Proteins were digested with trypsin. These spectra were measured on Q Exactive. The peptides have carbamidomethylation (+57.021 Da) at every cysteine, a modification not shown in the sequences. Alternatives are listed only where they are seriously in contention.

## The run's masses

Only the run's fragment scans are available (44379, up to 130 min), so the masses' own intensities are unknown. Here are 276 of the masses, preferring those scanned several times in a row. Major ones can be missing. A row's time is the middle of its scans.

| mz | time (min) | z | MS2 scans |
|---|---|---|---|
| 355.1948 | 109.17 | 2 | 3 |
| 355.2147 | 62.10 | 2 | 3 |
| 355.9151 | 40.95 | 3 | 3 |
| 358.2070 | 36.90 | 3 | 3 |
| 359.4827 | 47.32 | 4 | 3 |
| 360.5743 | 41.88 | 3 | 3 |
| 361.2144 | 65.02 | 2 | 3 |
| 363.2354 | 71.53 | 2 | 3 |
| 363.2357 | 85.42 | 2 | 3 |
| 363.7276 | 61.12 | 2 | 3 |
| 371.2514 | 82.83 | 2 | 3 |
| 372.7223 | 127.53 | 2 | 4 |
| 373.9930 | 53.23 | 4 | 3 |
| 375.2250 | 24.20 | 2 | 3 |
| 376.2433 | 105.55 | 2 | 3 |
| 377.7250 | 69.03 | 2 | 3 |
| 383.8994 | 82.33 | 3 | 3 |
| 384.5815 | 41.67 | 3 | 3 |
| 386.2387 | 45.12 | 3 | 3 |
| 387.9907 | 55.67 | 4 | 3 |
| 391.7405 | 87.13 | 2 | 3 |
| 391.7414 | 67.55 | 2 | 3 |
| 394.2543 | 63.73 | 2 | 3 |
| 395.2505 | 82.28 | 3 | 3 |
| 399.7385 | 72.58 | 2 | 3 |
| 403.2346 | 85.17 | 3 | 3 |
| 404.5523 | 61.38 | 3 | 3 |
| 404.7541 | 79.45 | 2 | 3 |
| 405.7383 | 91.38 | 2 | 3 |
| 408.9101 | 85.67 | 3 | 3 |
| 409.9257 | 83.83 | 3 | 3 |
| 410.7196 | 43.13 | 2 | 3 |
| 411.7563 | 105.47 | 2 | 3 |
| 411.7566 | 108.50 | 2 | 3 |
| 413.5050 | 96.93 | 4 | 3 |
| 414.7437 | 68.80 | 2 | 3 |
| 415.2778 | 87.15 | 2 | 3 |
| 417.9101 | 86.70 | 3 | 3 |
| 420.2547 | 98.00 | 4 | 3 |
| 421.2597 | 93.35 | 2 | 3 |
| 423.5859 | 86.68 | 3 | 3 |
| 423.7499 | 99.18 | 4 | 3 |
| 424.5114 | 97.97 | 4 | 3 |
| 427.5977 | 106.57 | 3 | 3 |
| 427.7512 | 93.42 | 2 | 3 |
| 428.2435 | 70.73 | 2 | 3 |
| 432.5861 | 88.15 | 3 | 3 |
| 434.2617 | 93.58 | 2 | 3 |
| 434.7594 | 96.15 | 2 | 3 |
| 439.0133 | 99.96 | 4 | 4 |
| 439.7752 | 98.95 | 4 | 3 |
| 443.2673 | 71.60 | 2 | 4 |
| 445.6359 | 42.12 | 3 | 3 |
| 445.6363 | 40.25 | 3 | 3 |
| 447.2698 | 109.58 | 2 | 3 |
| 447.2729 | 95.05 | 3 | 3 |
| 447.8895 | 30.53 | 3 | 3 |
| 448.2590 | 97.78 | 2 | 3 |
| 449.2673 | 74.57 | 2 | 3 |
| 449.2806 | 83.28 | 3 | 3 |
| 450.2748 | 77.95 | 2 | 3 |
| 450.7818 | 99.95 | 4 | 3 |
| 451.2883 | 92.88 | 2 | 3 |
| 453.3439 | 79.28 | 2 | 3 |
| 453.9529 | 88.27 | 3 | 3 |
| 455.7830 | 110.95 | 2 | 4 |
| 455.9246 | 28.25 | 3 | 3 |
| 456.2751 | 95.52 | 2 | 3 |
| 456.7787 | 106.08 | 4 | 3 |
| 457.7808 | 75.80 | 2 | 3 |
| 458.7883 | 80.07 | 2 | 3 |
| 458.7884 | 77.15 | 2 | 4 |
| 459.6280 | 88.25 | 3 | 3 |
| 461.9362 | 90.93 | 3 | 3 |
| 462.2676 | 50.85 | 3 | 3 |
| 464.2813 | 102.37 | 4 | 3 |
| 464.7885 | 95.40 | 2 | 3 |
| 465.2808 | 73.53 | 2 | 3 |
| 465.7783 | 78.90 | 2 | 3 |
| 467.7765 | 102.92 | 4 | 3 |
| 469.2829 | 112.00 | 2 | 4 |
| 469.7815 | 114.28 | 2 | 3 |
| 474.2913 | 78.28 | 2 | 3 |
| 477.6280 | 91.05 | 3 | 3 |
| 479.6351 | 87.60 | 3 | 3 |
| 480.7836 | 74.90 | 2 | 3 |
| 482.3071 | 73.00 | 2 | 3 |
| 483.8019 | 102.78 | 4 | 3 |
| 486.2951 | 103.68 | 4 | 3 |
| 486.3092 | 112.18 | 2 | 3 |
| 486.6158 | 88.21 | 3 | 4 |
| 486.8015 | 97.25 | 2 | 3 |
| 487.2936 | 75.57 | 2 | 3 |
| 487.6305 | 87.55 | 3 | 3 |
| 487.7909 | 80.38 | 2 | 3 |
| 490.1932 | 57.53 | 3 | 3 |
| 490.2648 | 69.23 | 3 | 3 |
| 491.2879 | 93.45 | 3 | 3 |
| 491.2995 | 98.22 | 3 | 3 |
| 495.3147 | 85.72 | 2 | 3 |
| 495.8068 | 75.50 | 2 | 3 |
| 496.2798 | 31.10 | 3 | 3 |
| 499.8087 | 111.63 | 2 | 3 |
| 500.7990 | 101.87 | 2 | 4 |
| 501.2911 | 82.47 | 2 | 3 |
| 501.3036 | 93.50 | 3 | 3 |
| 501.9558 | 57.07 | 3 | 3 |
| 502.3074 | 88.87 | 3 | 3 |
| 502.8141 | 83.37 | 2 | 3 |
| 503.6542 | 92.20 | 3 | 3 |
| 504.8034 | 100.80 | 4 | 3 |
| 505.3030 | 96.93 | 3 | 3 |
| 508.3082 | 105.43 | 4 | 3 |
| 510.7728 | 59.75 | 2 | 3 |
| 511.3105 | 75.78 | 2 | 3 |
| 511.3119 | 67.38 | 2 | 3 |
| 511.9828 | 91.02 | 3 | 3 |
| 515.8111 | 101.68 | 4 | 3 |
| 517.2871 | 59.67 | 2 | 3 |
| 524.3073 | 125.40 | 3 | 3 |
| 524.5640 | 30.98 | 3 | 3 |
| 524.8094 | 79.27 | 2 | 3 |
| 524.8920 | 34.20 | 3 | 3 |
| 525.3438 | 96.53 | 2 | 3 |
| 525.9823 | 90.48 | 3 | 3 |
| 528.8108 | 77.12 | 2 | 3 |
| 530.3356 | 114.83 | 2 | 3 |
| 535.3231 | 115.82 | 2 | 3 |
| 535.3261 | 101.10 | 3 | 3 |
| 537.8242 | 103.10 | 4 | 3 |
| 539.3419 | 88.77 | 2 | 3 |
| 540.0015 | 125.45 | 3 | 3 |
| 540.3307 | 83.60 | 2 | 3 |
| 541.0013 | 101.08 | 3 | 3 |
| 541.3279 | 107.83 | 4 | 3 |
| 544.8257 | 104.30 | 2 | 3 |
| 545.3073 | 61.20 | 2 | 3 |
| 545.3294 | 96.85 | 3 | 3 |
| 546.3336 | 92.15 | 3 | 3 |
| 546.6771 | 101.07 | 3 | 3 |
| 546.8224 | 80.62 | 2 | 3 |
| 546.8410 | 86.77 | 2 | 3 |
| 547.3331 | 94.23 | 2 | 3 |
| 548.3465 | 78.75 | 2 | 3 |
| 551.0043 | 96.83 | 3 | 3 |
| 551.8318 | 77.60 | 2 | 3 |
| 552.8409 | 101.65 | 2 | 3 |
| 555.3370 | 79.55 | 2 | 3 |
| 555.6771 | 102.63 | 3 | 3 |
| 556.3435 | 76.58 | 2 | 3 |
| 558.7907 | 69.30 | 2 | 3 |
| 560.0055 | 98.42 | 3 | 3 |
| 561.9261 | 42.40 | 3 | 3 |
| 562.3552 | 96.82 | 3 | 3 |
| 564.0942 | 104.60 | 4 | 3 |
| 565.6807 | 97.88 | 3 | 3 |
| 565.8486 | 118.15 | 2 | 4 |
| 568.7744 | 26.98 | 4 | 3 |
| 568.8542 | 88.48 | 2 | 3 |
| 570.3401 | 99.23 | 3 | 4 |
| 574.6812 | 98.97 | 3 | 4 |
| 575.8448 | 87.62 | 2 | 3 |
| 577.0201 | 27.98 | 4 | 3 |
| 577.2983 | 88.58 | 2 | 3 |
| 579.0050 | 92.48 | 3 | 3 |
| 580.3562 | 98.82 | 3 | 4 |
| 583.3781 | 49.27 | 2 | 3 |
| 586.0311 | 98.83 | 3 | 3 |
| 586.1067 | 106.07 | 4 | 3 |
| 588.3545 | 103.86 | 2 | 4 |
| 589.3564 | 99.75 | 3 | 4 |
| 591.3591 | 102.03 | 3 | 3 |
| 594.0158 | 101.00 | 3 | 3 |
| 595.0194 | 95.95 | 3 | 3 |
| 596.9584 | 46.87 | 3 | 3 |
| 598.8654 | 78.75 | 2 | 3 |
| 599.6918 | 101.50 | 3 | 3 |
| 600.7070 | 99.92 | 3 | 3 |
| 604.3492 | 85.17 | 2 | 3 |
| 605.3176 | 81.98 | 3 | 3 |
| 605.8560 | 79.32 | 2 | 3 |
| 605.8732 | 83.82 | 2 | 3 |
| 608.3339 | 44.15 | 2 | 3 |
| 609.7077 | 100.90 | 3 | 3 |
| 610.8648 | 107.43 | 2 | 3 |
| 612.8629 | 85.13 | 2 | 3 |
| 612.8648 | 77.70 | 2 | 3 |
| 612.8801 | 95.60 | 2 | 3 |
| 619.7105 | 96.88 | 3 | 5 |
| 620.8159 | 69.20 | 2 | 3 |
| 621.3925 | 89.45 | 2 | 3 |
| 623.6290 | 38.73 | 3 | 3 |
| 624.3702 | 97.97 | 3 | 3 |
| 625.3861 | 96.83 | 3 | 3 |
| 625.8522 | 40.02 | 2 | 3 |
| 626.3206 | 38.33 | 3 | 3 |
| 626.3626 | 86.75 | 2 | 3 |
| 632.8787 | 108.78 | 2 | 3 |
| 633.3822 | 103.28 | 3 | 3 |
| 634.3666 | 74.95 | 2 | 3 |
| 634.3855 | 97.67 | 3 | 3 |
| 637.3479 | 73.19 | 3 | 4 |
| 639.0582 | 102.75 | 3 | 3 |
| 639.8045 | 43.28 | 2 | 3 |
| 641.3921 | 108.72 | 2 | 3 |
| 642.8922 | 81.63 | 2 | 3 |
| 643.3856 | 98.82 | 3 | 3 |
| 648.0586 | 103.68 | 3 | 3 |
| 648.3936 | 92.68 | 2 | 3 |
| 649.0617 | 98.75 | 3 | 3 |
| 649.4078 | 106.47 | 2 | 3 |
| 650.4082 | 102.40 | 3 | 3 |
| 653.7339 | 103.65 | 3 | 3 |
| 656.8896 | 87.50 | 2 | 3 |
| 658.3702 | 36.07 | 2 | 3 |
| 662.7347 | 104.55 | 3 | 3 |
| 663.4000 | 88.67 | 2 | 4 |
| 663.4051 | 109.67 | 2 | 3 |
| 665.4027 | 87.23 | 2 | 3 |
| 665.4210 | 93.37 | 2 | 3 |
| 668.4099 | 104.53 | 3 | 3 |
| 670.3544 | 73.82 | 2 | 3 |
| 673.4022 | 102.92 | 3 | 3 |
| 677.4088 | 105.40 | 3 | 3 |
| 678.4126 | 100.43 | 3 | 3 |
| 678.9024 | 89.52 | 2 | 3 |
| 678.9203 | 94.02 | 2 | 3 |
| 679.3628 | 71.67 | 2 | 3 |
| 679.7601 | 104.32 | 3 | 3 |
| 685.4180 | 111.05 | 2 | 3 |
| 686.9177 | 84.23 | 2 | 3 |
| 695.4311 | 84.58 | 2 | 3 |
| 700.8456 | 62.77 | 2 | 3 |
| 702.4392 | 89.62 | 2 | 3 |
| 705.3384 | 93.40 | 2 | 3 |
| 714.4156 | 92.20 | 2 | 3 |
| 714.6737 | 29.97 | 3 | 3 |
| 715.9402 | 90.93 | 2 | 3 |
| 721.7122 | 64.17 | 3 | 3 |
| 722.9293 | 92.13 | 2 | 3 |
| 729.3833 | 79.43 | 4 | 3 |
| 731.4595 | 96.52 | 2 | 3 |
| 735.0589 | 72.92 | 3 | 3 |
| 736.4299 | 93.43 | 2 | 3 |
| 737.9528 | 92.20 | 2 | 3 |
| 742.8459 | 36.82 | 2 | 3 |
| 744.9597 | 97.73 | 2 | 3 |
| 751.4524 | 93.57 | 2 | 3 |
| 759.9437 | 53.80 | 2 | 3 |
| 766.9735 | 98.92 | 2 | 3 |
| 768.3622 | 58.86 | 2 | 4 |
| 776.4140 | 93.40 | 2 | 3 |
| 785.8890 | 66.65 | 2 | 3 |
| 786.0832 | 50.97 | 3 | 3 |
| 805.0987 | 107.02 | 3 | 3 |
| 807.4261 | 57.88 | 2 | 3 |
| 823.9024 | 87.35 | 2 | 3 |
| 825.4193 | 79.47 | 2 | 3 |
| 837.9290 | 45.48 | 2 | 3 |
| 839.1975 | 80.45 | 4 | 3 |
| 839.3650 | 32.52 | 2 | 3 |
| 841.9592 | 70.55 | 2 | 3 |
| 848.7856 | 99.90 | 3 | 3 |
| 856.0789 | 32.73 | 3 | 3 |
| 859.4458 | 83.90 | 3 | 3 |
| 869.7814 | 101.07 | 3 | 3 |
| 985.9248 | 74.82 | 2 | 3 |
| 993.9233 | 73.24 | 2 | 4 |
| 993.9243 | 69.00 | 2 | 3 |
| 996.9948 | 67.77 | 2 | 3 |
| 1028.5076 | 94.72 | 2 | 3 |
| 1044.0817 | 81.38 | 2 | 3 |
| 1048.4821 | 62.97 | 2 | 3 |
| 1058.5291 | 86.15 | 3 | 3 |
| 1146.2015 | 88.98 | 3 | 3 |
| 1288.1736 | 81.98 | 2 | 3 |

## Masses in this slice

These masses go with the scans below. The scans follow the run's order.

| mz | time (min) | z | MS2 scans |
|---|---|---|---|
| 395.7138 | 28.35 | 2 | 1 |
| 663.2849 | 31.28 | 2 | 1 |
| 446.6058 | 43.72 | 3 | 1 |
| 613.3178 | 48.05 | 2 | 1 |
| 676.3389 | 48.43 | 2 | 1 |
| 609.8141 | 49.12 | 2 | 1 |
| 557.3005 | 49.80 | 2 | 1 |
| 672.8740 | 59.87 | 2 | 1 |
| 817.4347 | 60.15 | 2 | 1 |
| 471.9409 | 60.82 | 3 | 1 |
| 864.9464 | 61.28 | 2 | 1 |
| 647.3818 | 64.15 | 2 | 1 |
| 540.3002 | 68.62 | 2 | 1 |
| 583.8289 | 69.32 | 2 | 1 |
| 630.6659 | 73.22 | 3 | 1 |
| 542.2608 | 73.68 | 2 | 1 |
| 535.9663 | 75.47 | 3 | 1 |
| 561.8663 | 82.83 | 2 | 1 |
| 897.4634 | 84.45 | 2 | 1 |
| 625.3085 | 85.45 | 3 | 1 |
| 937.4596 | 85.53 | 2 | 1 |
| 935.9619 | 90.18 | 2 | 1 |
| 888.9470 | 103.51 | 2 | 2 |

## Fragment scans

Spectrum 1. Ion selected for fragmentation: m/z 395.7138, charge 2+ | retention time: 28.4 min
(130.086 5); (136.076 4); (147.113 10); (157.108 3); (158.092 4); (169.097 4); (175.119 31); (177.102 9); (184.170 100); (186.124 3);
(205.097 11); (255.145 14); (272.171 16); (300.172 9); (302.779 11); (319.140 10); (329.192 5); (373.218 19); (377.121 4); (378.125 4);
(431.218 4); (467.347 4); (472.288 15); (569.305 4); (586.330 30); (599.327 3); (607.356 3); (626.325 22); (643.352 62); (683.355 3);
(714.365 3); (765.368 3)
Proposed sequence: FGNVTPR, 99%
Peak identities:
mz,ion
157.108,y1-H2O
158.092,y1-NH3
175.119,y1
177.102,a2
205.097,b2
255.145,y2-NH3
272.171,y2
319.140,b3
373.218,y3
472.288,y4
569.305,y5-NH3
586.330,y5
626.325,y6-NH3
643.352,y6

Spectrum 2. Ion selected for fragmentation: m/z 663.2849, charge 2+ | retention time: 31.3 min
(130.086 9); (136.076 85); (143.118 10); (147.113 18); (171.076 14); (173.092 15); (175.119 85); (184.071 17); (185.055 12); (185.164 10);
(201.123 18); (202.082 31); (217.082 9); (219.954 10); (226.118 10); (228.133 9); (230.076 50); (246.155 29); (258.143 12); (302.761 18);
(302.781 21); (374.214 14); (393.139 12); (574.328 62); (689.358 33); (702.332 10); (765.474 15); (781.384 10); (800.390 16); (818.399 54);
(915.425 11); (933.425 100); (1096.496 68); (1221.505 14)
Proposed sequence: NDYDEDSLQAR, 99%
Peak identities:
mz,ion
136.076,imm. Y
175.119,y1
201.123,SL internal
202.082,a2
230.076,b2
246.155,y2
374.214,y3
393.139,b3
574.328,y5
689.358,y6
800.390,y7-H2O
818.399,y7
933.425,y8
1096.496,y9

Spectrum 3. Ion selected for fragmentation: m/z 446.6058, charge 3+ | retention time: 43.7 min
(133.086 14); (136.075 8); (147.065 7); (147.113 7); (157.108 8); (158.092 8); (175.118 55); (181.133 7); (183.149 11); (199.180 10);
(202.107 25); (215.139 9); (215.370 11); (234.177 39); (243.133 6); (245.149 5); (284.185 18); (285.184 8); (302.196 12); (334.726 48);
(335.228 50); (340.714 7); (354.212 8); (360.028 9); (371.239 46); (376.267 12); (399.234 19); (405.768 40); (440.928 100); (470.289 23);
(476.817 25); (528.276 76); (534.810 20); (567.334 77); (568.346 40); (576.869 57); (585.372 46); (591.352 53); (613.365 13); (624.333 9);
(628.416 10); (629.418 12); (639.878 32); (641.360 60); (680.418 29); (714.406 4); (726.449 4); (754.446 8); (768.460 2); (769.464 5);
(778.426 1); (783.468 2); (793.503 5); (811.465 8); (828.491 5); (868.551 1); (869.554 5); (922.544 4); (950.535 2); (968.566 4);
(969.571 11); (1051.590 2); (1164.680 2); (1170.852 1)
Proposed sequence: RLEELLGRPVR, 99%
Peak identities:
mz,ion
157.108,y1-H2O
158.092,y1-NH3
175.118,y1
215.139,LE-CO internal
243.133,LE internal
340.714,y6-NH3++
354.212,y3-NH3
371.239,y3
399.234,b3
405.768,y7++
440.928,parent-NH3+++
470.289,y8++
528.276,b4
534.810,y9++
567.334,y5-NH3
591.352,y10++
613.365,a5
624.333,b5-NH3
641.360,b5
680.418,y6-NH3
726.449,a6
754.446,b6
783.468,a7
793.503,y7-NH3
811.465,b7
922.544,y8-NH3
950.535,b8-NH3
1051.590,y9-NH3
1164.680,y10-NH3

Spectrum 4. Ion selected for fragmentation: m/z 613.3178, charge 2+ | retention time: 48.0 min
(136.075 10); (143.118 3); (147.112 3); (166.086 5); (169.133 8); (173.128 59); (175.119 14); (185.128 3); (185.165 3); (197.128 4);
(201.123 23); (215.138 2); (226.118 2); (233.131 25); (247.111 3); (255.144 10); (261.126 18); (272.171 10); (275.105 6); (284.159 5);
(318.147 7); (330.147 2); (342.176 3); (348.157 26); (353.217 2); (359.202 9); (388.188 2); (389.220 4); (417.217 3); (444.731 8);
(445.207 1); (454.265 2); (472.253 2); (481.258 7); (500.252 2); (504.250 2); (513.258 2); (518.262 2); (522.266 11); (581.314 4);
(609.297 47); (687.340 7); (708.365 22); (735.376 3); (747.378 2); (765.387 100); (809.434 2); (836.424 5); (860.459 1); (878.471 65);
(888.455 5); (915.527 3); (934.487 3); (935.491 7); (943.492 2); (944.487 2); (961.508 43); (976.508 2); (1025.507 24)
Proposed sequence: TVM(ox)LGVSYSPR, 99%
Peak identities:
mz,ion
136.075,imm. Y
173.128,a2
175.119,y1
201.123,b2
233.131,M(ox)L-CO internal
247.111,VM(ox) internal
255.144,y2-NH3
261.126,M(ox)L internal
272.171,y2
284.159,b3-CH4SO
318.147,M(ox)LG internal
330.147,b3-H2O
342.176,y3-NH3
348.157,b3
359.202,y3
417.217,VM(ox)LG internal
454.265,b5-CH4SO
481.258,y9-CH4SO++
500.252,b5-H2O
513.258,y9++
518.262,b5
522.266,y4
581.314,parent-CH4SO++
609.297,y5
708.365,y6
747.378,y7-H2O
765.387,y7
860.459,y8-H2O
878.471,y8
961.508,y9-CH4SO
1025.507,y9

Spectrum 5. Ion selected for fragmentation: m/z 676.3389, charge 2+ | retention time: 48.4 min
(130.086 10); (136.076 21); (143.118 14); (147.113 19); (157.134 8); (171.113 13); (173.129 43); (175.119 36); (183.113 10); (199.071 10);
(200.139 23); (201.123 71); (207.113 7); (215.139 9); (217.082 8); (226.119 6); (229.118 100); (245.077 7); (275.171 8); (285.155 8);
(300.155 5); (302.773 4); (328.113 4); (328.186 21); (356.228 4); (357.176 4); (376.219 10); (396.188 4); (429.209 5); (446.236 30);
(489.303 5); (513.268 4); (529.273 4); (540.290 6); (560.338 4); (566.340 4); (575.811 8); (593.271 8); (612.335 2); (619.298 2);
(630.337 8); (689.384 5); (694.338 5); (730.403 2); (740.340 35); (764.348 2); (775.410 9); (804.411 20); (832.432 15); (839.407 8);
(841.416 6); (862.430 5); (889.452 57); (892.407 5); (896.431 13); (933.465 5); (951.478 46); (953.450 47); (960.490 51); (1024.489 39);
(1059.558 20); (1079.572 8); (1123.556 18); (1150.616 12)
Proposed sequence: VEVAGGVFM(ox)PSSR, 99%
Peak identities:
mz,ion
143.118,VA-CO internal
171.113,VA internal
175.119,y1
201.123,a2
229.118,b2
285.155,VAGG internal
300.155,EVA internal
328.186,b3
357.176,EVAG internal
429.209,y4-NH3
446.236,y4
513.268,b6
529.273,y5-CH4SO
593.271,y5
612.335,b7
740.340,y6
775.410,y7-CH4SO
832.432,y8-CH4SO
839.407,y7
889.452,y9-CH4SO
896.431,y8
953.450,y9
960.490,y10-CH4SO
1024.489,y10
1059.558,y11-CH4SO
1123.556,y11
Likely interfering peptide: SIAKFDEALTGAK/2 at m/z 675.87, with y1 147.113, y3 275.171, y4 376.219, y5 489.303, y6 560.338, y7 689.384, y8 804.411, b8 862.430, y9 951.478, y10 1079.572, y11 1150.616

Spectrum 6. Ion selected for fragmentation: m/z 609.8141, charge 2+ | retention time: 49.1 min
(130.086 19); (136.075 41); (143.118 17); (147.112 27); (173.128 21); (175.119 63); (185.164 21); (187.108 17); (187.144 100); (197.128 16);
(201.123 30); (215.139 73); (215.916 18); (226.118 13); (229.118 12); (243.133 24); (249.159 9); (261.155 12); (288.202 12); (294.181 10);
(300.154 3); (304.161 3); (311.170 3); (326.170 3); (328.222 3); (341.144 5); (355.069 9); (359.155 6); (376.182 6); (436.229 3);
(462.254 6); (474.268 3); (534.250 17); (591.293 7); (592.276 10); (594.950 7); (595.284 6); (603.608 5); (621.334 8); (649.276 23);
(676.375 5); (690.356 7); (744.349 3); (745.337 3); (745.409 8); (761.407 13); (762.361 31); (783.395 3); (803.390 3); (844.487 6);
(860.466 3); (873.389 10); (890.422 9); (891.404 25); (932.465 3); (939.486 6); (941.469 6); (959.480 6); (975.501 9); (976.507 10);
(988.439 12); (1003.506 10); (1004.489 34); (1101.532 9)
Proposed sequence: TLIELDGTDNK, 99%
Peak identities:
mz,ion
130.086,y1-NH3
147.112,y1
187.144,a2
197.128,b2-H2O
201.123,LD-CO internal
215.139,b2
229.118,LD internal
243.133,IE internal
261.155,y2
328.222,b3
359.155,y3-NH3
376.182,y3
534.250,y5
649.276,y6
744.349,y7-H2O
745.337,y7-NH3
762.361,y7
873.389,y8-H2O
891.404,y8
1004.489,y9

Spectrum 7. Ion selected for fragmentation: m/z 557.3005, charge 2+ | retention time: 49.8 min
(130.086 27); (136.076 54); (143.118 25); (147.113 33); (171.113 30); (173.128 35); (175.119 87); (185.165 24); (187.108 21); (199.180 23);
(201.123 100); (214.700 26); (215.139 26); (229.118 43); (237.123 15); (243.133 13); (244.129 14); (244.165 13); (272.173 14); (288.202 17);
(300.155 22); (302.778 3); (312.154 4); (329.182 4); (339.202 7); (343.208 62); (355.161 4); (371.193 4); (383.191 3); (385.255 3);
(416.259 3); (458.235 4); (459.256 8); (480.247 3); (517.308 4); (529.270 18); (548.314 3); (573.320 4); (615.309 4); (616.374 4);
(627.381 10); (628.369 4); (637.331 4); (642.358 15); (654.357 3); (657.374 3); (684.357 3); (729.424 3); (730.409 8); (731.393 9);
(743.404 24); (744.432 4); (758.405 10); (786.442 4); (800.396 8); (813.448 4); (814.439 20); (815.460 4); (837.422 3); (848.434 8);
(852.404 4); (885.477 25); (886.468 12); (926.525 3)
Proposed sequence: DIAATLADPAR, 99%
Peak identities:
mz,ion
175.119,y1
201.123,a2
215.139,TL internal
229.118,b2
244.129,AAT internal
300.155,b3
343.208,y3
355.161,ADPA internal
371.193,b4
458.235,y4
529.270,y5
642.358,y6
743.404,y7
814.439,y8
885.477,y9

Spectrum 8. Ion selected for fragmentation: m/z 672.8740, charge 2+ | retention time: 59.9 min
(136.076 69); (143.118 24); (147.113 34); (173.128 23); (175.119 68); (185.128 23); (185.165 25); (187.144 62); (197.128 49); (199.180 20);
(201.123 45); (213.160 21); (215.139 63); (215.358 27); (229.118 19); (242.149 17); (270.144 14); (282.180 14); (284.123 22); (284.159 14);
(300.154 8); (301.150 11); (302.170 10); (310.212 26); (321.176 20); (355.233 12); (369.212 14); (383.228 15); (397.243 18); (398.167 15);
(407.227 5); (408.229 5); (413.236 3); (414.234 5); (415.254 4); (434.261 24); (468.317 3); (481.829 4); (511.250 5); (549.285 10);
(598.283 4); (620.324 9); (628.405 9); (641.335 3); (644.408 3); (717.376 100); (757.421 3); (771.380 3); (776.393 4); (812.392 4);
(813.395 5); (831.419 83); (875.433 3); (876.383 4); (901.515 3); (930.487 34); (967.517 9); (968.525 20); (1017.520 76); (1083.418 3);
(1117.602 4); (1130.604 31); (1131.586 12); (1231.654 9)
Proposed sequence: LTLSVNPADISSK, 99%
Peak identities:
mz,ion
147.113,y1
173.128,LS-CO internal
187.144,a2
197.128,b2-H2O
201.123,LS internal
215.139,b2
229.118,DI internal
284.123,PAD internal
284.159,TLS-H2O internal
300.154,ADI internal
301.150,SVN internal
302.170,TLS internal
310.212,b3-H2O
321.176,y3
397.243,b4-H2O
398.167,NPAD internal
414.234,LSVN internal
415.254,b4
434.261,y4
549.285,y5
620.324,y6
717.376,y7
831.419,y8
930.487,y9
1017.520,y10
1130.604,y11
1231.654,y12

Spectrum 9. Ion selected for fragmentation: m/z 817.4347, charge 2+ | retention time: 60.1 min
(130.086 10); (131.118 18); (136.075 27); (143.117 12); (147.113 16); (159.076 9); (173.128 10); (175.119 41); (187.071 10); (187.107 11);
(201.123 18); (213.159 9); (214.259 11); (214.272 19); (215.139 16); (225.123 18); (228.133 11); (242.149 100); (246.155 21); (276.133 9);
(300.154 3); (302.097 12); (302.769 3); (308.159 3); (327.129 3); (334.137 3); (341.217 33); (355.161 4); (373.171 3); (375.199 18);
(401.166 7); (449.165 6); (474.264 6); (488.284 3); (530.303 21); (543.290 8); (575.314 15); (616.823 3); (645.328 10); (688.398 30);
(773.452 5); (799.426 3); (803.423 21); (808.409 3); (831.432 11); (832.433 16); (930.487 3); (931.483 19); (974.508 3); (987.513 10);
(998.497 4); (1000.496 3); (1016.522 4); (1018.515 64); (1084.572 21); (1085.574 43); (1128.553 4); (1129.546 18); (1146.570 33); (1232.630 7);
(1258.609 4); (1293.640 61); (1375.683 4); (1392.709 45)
Proposed sequence: IQVFQSQDLTVEAR, 99%
Peak identities:
mz,ion
173.128,TV-CO internal
175.119,y1
201.123,TV internal
215.139,LT internal
225.123,b2-NH3
228.133,QV internal
242.149,b2
246.155,y2
276.133,FQ internal
300.154,VEA internal
341.217,b3
375.199,y3
474.264,y4
488.284,b4
575.314,y5
688.398,y6
803.423,y7
831.432,b7
931.483,y8
1000.496,y9-H2O
1018.515,y9
1128.553,y10-H2O
1129.546,y10-NH3
1146.570,y10
1293.640,y11
1375.683,y12-NH3
1392.709,y12

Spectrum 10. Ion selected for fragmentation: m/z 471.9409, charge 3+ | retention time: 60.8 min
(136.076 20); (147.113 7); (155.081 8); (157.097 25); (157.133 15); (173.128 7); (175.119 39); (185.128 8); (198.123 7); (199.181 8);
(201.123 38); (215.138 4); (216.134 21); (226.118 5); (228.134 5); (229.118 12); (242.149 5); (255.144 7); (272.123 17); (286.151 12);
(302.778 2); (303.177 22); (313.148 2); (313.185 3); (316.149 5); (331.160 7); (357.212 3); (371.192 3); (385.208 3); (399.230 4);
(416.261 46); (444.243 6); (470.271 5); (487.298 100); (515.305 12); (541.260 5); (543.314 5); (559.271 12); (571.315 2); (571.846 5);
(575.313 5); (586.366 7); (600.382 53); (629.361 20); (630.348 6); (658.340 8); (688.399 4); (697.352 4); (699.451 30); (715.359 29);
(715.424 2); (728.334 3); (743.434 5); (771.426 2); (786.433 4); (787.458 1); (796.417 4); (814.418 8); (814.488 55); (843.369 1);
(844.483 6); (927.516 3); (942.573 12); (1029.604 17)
Proposed sequence: GVDLSKDVLALQR, 99%
Peak identities:
mz,ion
157.097,b2
157.133,LA-CO internal
173.128,LS-CO internal
175.119,y1
185.128,LA internal
198.123,SK-H2O internal
201.123,LS internal
216.134,SK internal
229.118,DL internal
242.149,LQ internal
272.123,b3
286.151,y2-NH3
303.177,y2
313.148,SKD-H2O internal
313.185,ALQ internal
316.149,DLS internal
331.160,SKD internal
357.212,a4
385.208,b4
399.230,y3-NH3
416.261,y3
444.243,DLSK internal
470.271,y4-NH3
487.298,y4
515.305,y9++
571.846,y10++
600.382,y5
629.361,y11++
697.352,b7-H2O
699.451,y6
715.359,b7
796.417,b8-H2O
927.516,b9
942.573,y8
1029.604,y9

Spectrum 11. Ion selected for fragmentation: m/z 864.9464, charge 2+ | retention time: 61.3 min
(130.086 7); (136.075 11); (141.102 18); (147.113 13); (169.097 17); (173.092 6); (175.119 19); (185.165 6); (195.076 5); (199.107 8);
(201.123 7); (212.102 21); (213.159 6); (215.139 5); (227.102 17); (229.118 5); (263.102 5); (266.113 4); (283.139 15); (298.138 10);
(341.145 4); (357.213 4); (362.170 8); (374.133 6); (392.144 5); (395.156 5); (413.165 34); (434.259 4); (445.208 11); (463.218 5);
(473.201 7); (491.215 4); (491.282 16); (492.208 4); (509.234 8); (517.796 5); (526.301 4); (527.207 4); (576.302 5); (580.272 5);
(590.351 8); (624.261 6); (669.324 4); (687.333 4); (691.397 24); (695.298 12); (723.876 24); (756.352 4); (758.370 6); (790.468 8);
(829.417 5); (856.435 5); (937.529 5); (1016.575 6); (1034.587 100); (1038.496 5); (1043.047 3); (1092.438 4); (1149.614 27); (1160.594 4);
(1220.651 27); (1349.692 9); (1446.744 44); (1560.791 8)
Proposed sequence: APNPEADPFVTVGSTVK, 99%
Peak identities:
mz,ion
130.086,y1-NH3
141.102,a2
147.113,y1
169.097,b2
199.107,PE-CO internal
201.123,VT internal
212.102,PN internal
227.102,PE internal
266.113,b3-NH3
283.139,b3
298.138,PEA internal
341.145,NPE internal
357.213,VTVG internal
413.165,PEAD internal
434.259,y4
491.282,y5
492.208,b5-NH3
509.234,b5
517.796,y10++
580.272,b6
590.351,y6
624.261,PNPEAD internal
691.397,y7
695.298,b7
723.876,y14++
790.468,y8
829.417,y16++
856.435,parent-NH3++
937.529,y9
1016.575,y10-H2O
1034.587,y10
1038.496,b10
1149.614,y11
1220.651,y12
1349.692,y13
1446.744,y14
1560.791,y15

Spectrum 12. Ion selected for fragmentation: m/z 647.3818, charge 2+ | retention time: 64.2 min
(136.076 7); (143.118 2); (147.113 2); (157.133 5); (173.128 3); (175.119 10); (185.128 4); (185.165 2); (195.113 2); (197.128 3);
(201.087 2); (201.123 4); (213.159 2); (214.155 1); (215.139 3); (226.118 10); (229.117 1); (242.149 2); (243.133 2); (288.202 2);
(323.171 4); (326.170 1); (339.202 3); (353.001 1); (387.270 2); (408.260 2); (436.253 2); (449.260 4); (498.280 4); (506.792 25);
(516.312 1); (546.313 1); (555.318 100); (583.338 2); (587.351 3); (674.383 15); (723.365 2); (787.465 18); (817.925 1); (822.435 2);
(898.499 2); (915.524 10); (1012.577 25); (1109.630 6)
Proposed sequence: LAPPQISAEVLR, 99%
Peak identities:
mz,ion
157.133,a2
173.128,IS-CO internal
175.119,y1
185.128,b2
185.165,VL-CO internal
195.113,PP internal
201.087,AE internal
201.123,IS internal
213.159,VL internal
214.155,QI-CO internal
226.118,PQ internal
229.117,EV internal
242.149,QI internal
288.202,y2
323.171,PPQ internal
339.202,PQI internal
387.270,y3
436.253,PPQI internal
449.260,y8-H2O++
498.280,y9-NH3++
506.792,y9++
516.312,y4
546.313,y10-H2O++
555.318,y10++
587.351,y5
674.383,y6
787.465,y7
898.499,y8-NH3
915.524,y8
1012.577,y9
1109.630,y10

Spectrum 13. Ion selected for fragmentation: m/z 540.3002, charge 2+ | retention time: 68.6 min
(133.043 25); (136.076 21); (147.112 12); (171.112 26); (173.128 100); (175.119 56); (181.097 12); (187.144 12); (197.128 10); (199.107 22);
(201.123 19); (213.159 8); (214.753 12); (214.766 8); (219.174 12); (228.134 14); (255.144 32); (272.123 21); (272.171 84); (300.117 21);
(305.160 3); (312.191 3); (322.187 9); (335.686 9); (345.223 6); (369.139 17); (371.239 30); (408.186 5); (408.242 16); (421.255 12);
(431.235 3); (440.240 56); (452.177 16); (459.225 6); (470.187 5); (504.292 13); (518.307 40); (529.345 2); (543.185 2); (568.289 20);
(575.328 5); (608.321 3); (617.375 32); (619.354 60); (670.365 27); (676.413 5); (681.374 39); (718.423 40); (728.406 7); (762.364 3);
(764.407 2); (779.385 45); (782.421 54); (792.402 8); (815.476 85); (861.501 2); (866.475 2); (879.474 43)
Proposed sequence: SIPTLM(ox)VFR, 99%
Peak identities:
mz,ion
173.128,a2
175.119,y1
201.123,b2
305.160,y2-NH3
312.191,IPT internal
322.187,y2
408.242,y7-CH4SO++
421.255,y3
431.235,y7-H2O++
440.240,y7++
459.225,PTLM(ox) internal
504.292,y4-CH4SO
568.289,y4
617.375,y5-CH4SO
681.374,y5
718.423,y6-CH4SO
764.407,y6-H2O
782.421,y6
815.476,y7-CH4SO
879.474,y7

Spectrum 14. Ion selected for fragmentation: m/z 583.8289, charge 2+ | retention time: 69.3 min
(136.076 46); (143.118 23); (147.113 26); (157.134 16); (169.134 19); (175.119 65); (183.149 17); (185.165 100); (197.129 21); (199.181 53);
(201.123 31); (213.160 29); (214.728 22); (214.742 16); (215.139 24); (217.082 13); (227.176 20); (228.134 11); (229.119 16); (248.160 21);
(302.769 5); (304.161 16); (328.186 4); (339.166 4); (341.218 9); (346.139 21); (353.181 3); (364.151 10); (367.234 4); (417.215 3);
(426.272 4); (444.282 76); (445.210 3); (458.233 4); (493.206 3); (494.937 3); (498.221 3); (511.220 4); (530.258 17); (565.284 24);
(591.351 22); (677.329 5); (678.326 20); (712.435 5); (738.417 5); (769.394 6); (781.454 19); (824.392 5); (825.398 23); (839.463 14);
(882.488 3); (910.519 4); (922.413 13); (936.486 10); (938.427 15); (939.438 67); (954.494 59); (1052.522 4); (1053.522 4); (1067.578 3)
Proposed sequence: VIDTFFPVTK, 99%
Peak identities:
mz,ion
147.113,y1
185.165,a2
213.160,b2
248.160,y2
328.186,b3
346.139,DTF-H2O internal
364.151,DTF internal
426.272,y4-H2O
444.282,y4
511.220,DTFF internal
591.351,y5
738.417,y6
839.463,y7
936.486,y8-H2O
954.494,y8
1067.578,y9

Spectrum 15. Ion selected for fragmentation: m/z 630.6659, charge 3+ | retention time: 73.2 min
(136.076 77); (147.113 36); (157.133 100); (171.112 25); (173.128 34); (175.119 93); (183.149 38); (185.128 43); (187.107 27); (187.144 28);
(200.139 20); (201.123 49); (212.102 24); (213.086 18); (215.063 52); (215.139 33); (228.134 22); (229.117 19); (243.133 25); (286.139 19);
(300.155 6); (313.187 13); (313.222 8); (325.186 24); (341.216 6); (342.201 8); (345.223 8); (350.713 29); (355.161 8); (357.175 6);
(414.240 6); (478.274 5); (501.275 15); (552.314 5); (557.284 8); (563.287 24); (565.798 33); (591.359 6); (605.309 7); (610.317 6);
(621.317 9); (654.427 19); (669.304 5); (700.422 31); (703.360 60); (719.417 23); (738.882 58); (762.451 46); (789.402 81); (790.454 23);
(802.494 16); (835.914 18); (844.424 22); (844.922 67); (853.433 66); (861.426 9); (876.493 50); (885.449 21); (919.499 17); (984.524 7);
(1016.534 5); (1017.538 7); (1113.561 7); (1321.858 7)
Proposed sequence: AIQTAFQEVSDALANRR, 98%
Peak identities:
mz,ion
157.133,a2
175.119,y1
185.128,b2
187.107,VS internal
201.123,EV-CO internal
229.117,EV internal
300.155,DAL internal
313.187,b3
342.201,y6-NH3++
350.713,y6++
357.175,QEV internal
414.240,b4
501.275,y9++
557.284,y10-NH3++
565.798,y10++
621.317,y11-NH3++
700.422,y6
703.360,y12++
738.882,y13++
789.402,y14++
844.424,y15-H2O++
844.922,y15-NH3++
853.433,y15++
885.449,y8-NH3
984.524,y9-NH3
1113.561,y10-NH3

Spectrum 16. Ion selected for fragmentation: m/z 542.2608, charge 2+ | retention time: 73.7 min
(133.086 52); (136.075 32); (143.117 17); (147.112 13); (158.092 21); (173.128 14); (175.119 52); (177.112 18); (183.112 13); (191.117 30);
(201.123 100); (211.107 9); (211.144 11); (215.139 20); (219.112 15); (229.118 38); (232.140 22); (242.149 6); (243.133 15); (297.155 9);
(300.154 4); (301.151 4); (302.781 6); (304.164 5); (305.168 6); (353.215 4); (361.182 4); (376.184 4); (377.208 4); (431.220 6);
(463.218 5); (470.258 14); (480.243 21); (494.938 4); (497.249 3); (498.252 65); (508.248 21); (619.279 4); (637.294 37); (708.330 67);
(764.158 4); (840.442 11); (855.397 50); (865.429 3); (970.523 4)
Proposed sequence: DLFAEFEGR, 99%
Peak identities:
mz,ion
158.092,y1-NH3
175.119,y1
191.117,FA-CO internal
201.123,a2
211.107,b2-H2O
219.112,FA internal
229.118,b2
232.140,y2
361.182,y3
376.184,b3
508.248,y4
619.279,y5-H2O
637.294,y5
708.330,y6
855.397,y7

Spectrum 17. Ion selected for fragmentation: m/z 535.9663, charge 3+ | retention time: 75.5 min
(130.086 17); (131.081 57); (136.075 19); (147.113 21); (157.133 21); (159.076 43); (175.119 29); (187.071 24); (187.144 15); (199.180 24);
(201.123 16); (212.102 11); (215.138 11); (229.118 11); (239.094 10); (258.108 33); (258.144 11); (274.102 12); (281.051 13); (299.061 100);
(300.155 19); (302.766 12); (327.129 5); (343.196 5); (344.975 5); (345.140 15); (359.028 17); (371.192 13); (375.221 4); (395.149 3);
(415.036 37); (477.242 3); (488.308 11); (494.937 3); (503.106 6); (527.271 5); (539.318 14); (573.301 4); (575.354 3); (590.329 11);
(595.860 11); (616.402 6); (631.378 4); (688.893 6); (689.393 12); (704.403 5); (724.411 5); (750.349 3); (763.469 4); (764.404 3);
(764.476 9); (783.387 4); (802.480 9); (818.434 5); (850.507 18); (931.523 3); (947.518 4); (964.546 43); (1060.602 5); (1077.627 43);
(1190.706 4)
Proposed sequence: ASADAILNSFKLVEK, 99%
Peak identities:
mz,ion
130.086,y1-NH3
131.081,a2
147.113,y1
159.076,b2
187.071,AD internal
201.123,VE-CO internal
212.102,b3-H2O
229.118,VE internal
258.108,ADA internal
258.144,y2-H2O
274.102,SAD internal
300.155,DAI internal
327.129,b4-H2O
345.140,b4
371.192,ADAI internal
375.221,y3
477.242,NSFK internal
488.308,y4
539.318,y9++
595.860,y10++
616.402,y5
631.378,y11++
688.893,y12++
724.411,y13++
763.469,y6
850.507,y7
947.518,y8-NH3
964.546,y8
1060.602,y9-NH3
1077.627,y9
1190.706,y10

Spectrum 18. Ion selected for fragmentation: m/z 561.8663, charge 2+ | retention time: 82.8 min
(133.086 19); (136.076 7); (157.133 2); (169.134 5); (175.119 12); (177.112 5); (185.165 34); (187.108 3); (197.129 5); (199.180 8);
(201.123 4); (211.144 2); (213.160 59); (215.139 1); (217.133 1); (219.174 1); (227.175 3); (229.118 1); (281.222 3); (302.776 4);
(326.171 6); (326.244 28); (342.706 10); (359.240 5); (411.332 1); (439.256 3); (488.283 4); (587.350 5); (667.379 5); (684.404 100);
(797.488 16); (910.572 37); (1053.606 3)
Proposed sequence: LVLIPVELAR, 99%
Peak identities:
mz,ion
169.134,PV-CO internal
175.119,y1
185.165,a2
197.129,PV internal
199.180,LI-CO internal
201.123,VE-CO internal
211.144,IP internal
213.160,b2
227.175,LI internal
229.118,VE internal
326.171,PVE internal
326.244,b3
342.706,y6++
359.240,y3
439.256,IPVE internal
488.283,y4
587.350,y5
667.379,y6-NH3
684.404,y6
797.488,y7
910.572,y8

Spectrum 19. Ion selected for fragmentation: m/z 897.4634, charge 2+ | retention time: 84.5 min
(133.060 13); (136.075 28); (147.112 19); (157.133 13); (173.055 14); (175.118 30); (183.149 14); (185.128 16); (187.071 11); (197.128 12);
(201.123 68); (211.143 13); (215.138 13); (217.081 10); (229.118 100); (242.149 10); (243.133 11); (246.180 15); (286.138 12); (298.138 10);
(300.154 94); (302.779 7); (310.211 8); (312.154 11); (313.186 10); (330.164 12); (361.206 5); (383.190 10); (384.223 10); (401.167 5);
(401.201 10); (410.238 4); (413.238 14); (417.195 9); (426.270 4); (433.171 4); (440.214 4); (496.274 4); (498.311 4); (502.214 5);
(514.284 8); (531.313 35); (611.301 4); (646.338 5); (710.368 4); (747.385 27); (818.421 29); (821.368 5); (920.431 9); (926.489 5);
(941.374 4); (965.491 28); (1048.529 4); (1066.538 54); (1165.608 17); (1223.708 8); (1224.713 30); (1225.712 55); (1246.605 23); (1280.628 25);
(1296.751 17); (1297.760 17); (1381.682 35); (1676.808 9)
Proposed sequence: DLALTDVTFATDGLDVK, 99%
Peak identities:
mz,ion
147.112,y1
157.133,LA-CO internal
173.055,DG internal
185.128,LA internal
197.128,LT-H2O internal
201.123,a2
215.138,LT internal
217.081,TD internal
229.118,b2
246.180,y2
286.138,DGL internal
300.154,b3
312.154,LTD-H2O internal
330.164,LTD internal
361.206,y3
401.167,DGLD internal
401.201,y8-NH3++
413.238,b4
417.195,TDVT internal
496.274,b5-H2O
514.284,b5
531.313,y5
611.301,b6-H2O
646.338,y6
710.368,b7-H2O
747.385,y7
818.421,y8
965.491,y9
1048.529,y10-H2O
1066.538,y10
1165.608,y11
1280.628,y12
1381.682,y13

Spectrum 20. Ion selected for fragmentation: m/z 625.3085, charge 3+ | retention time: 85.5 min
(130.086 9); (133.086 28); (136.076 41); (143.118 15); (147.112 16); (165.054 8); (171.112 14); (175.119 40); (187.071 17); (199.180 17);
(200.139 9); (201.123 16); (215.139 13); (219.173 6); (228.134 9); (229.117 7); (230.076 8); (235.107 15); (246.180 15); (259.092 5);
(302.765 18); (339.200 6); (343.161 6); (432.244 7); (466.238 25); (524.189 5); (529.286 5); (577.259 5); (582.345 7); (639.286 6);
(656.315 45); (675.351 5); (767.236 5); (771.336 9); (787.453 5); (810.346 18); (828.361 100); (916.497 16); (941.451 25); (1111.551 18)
Proposed sequence: LNDAYSVGLLGDW(kyn)GSFR, 90%
Peak identities:
mz,ion
136.076,imm. Y
143.118,GL-CO internal
171.112,GL internal
175.119,y1
187.071,DA internal
200.139,a2
228.134,b2
230.076,ND internal
235.107,AY internal
343.161,b3
466.238,y4
577.259,b5
639.286,y5-NH3
656.315,y5
771.336,y6
810.346,y7-H2O
828.361,y7
941.451,y8
1111.551,y10

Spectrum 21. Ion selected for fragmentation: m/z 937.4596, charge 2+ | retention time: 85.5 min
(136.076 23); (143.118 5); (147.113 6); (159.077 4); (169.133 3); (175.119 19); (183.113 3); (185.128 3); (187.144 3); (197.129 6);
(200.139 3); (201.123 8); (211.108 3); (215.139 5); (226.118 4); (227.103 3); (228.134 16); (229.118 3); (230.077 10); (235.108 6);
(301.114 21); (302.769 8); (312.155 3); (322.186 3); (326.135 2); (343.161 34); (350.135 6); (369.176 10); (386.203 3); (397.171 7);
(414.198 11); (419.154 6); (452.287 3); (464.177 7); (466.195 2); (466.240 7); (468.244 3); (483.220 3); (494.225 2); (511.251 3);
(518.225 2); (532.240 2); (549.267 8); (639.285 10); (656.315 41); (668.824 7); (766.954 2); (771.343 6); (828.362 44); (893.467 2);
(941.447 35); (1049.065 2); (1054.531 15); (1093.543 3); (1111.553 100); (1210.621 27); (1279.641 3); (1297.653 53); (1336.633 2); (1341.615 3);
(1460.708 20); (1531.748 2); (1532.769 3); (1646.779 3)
The same neutral mass as scan 20, in a different charge state and at about the same time. Recurring here: that scan's b3, y1, y4, y5, y6, y7, y8 and y10.
Proposed sequence: LNDAYSVGLLGDW(kyn)GSFR, 90%
Peak identities:
mz,ion
136.076,imm. Y
175.119,y1
200.139,a2
211.108,b2-NH3
228.134,b2
230.077,ND internal
235.108,AY internal
301.114,NDA internal
322.186,y2
326.135,b3-NH3
343.161,b3
350.135,DAY internal
386.203,a4
397.171,b4-NH3
414.198,b4
464.177,NDAY internal
466.240,y4
639.285,y5-NH3
656.315,y5
771.343,y6
828.362,y7
941.447,y8
1054.531,y9
1093.543,y10-H2O
1111.553,y10
1210.621,y11
1279.641,y12-H2O
1297.653,y12
1460.708,y13
1531.748,y14
1646.779,y15

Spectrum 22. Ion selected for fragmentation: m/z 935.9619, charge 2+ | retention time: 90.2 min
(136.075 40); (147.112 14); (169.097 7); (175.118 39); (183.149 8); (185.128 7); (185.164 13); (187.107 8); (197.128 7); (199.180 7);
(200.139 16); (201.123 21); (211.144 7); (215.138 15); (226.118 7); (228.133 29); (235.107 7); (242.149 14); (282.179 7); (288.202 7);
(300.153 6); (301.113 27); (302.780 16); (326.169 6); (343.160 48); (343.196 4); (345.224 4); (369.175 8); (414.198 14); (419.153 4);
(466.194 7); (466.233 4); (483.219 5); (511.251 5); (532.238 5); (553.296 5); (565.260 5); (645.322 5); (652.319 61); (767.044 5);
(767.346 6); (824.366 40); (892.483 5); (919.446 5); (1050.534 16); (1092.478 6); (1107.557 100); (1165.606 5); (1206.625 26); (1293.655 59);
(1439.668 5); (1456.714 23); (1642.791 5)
Proposed sequence: LNDAYSVGLLGDWGSFR as its M+1 isotope, 99%
Peak identities:
mz,ion
136.075,imm. Y
169.097,SV-H2O internal
175.118,y1
187.107,SV internal
200.139,a2
228.133,b2
235.107,AY internal
301.113,NDA internal
343.160,b3
414.198,b4
652.319,y5
767.346,y6
824.366,y7
919.446,y8-H2O
1050.534,y9
1107.557,y10
1206.625,y11
1293.655,y12
1456.714,y13
1642.791,y15

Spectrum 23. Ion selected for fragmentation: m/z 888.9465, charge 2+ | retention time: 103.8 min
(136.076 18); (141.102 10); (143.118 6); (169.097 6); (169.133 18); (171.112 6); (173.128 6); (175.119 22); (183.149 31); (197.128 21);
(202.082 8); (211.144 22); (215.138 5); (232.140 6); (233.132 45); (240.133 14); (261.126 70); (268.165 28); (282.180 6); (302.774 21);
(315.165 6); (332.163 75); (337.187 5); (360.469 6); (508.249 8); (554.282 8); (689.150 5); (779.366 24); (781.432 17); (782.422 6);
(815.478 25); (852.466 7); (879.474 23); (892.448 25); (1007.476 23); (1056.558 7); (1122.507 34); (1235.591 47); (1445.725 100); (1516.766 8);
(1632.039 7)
Proposed sequence: M(ox)IAPILDDIAAEFEGR, 99%
Peak identities:
mz,ion
141.102,AP-CO internal
169.097,AP internal
175.119,y1
183.149,PI-CO internal
197.128,b2-CH4SO
211.144,PI internal
232.140,y2
233.132,a2
261.126,b2
268.165,b3-CH4SO
282.180,IAP internal
332.163,b3
508.249,y4
554.282,PILDD internal
779.366,y7
892.448,y8
1007.476,y9
1122.507,y10
1235.591,y11
1445.725,y13
1516.766,y14

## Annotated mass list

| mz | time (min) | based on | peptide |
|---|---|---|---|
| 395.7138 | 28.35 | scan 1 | FGNVTPR |
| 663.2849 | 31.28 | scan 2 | NDYDEDSLQAR |
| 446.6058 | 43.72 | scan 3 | RLEELLGRPVR |
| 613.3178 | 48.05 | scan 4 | TVM(ox)LGVSYSPR |
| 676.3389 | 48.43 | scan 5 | VEVAGGVFM(ox)PSSR |
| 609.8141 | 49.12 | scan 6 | TLIELDGTDNK |
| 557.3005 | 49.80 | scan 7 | DIAATLADPAR |
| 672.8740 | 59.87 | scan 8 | LTLSVNPADISSK |
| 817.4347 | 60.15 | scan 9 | IQVFQSQDLTVEAR |
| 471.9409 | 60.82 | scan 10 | GVDLSKDVLALQR |
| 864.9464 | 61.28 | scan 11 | APNPEADPFVTVGSTVK |
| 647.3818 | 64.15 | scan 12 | LAPPQISAEVLR |
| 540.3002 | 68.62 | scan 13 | SIPTLM(ox)VFR |
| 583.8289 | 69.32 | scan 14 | VIDTFFPVTK |
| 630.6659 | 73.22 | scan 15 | AIQTAFQEVSDALANRR |
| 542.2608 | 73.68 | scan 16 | DLFAEFEGR |
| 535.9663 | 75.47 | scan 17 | ASADAILNSFKLVEK |
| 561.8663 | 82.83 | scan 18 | LVLIPVELAR |
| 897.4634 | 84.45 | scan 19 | DLALTDVTFATDGLDVK |
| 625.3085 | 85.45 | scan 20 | LNDAYSVGLLGDW(kyn)GSFR |
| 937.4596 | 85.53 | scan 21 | LNDAYSVGLLGDW(kyn)GSFR |
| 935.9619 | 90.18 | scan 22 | LNDAYSVGLLGDWGSFR as its M+1 isotope |
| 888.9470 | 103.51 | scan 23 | M(ox)IAPILDDIAAEFEGR |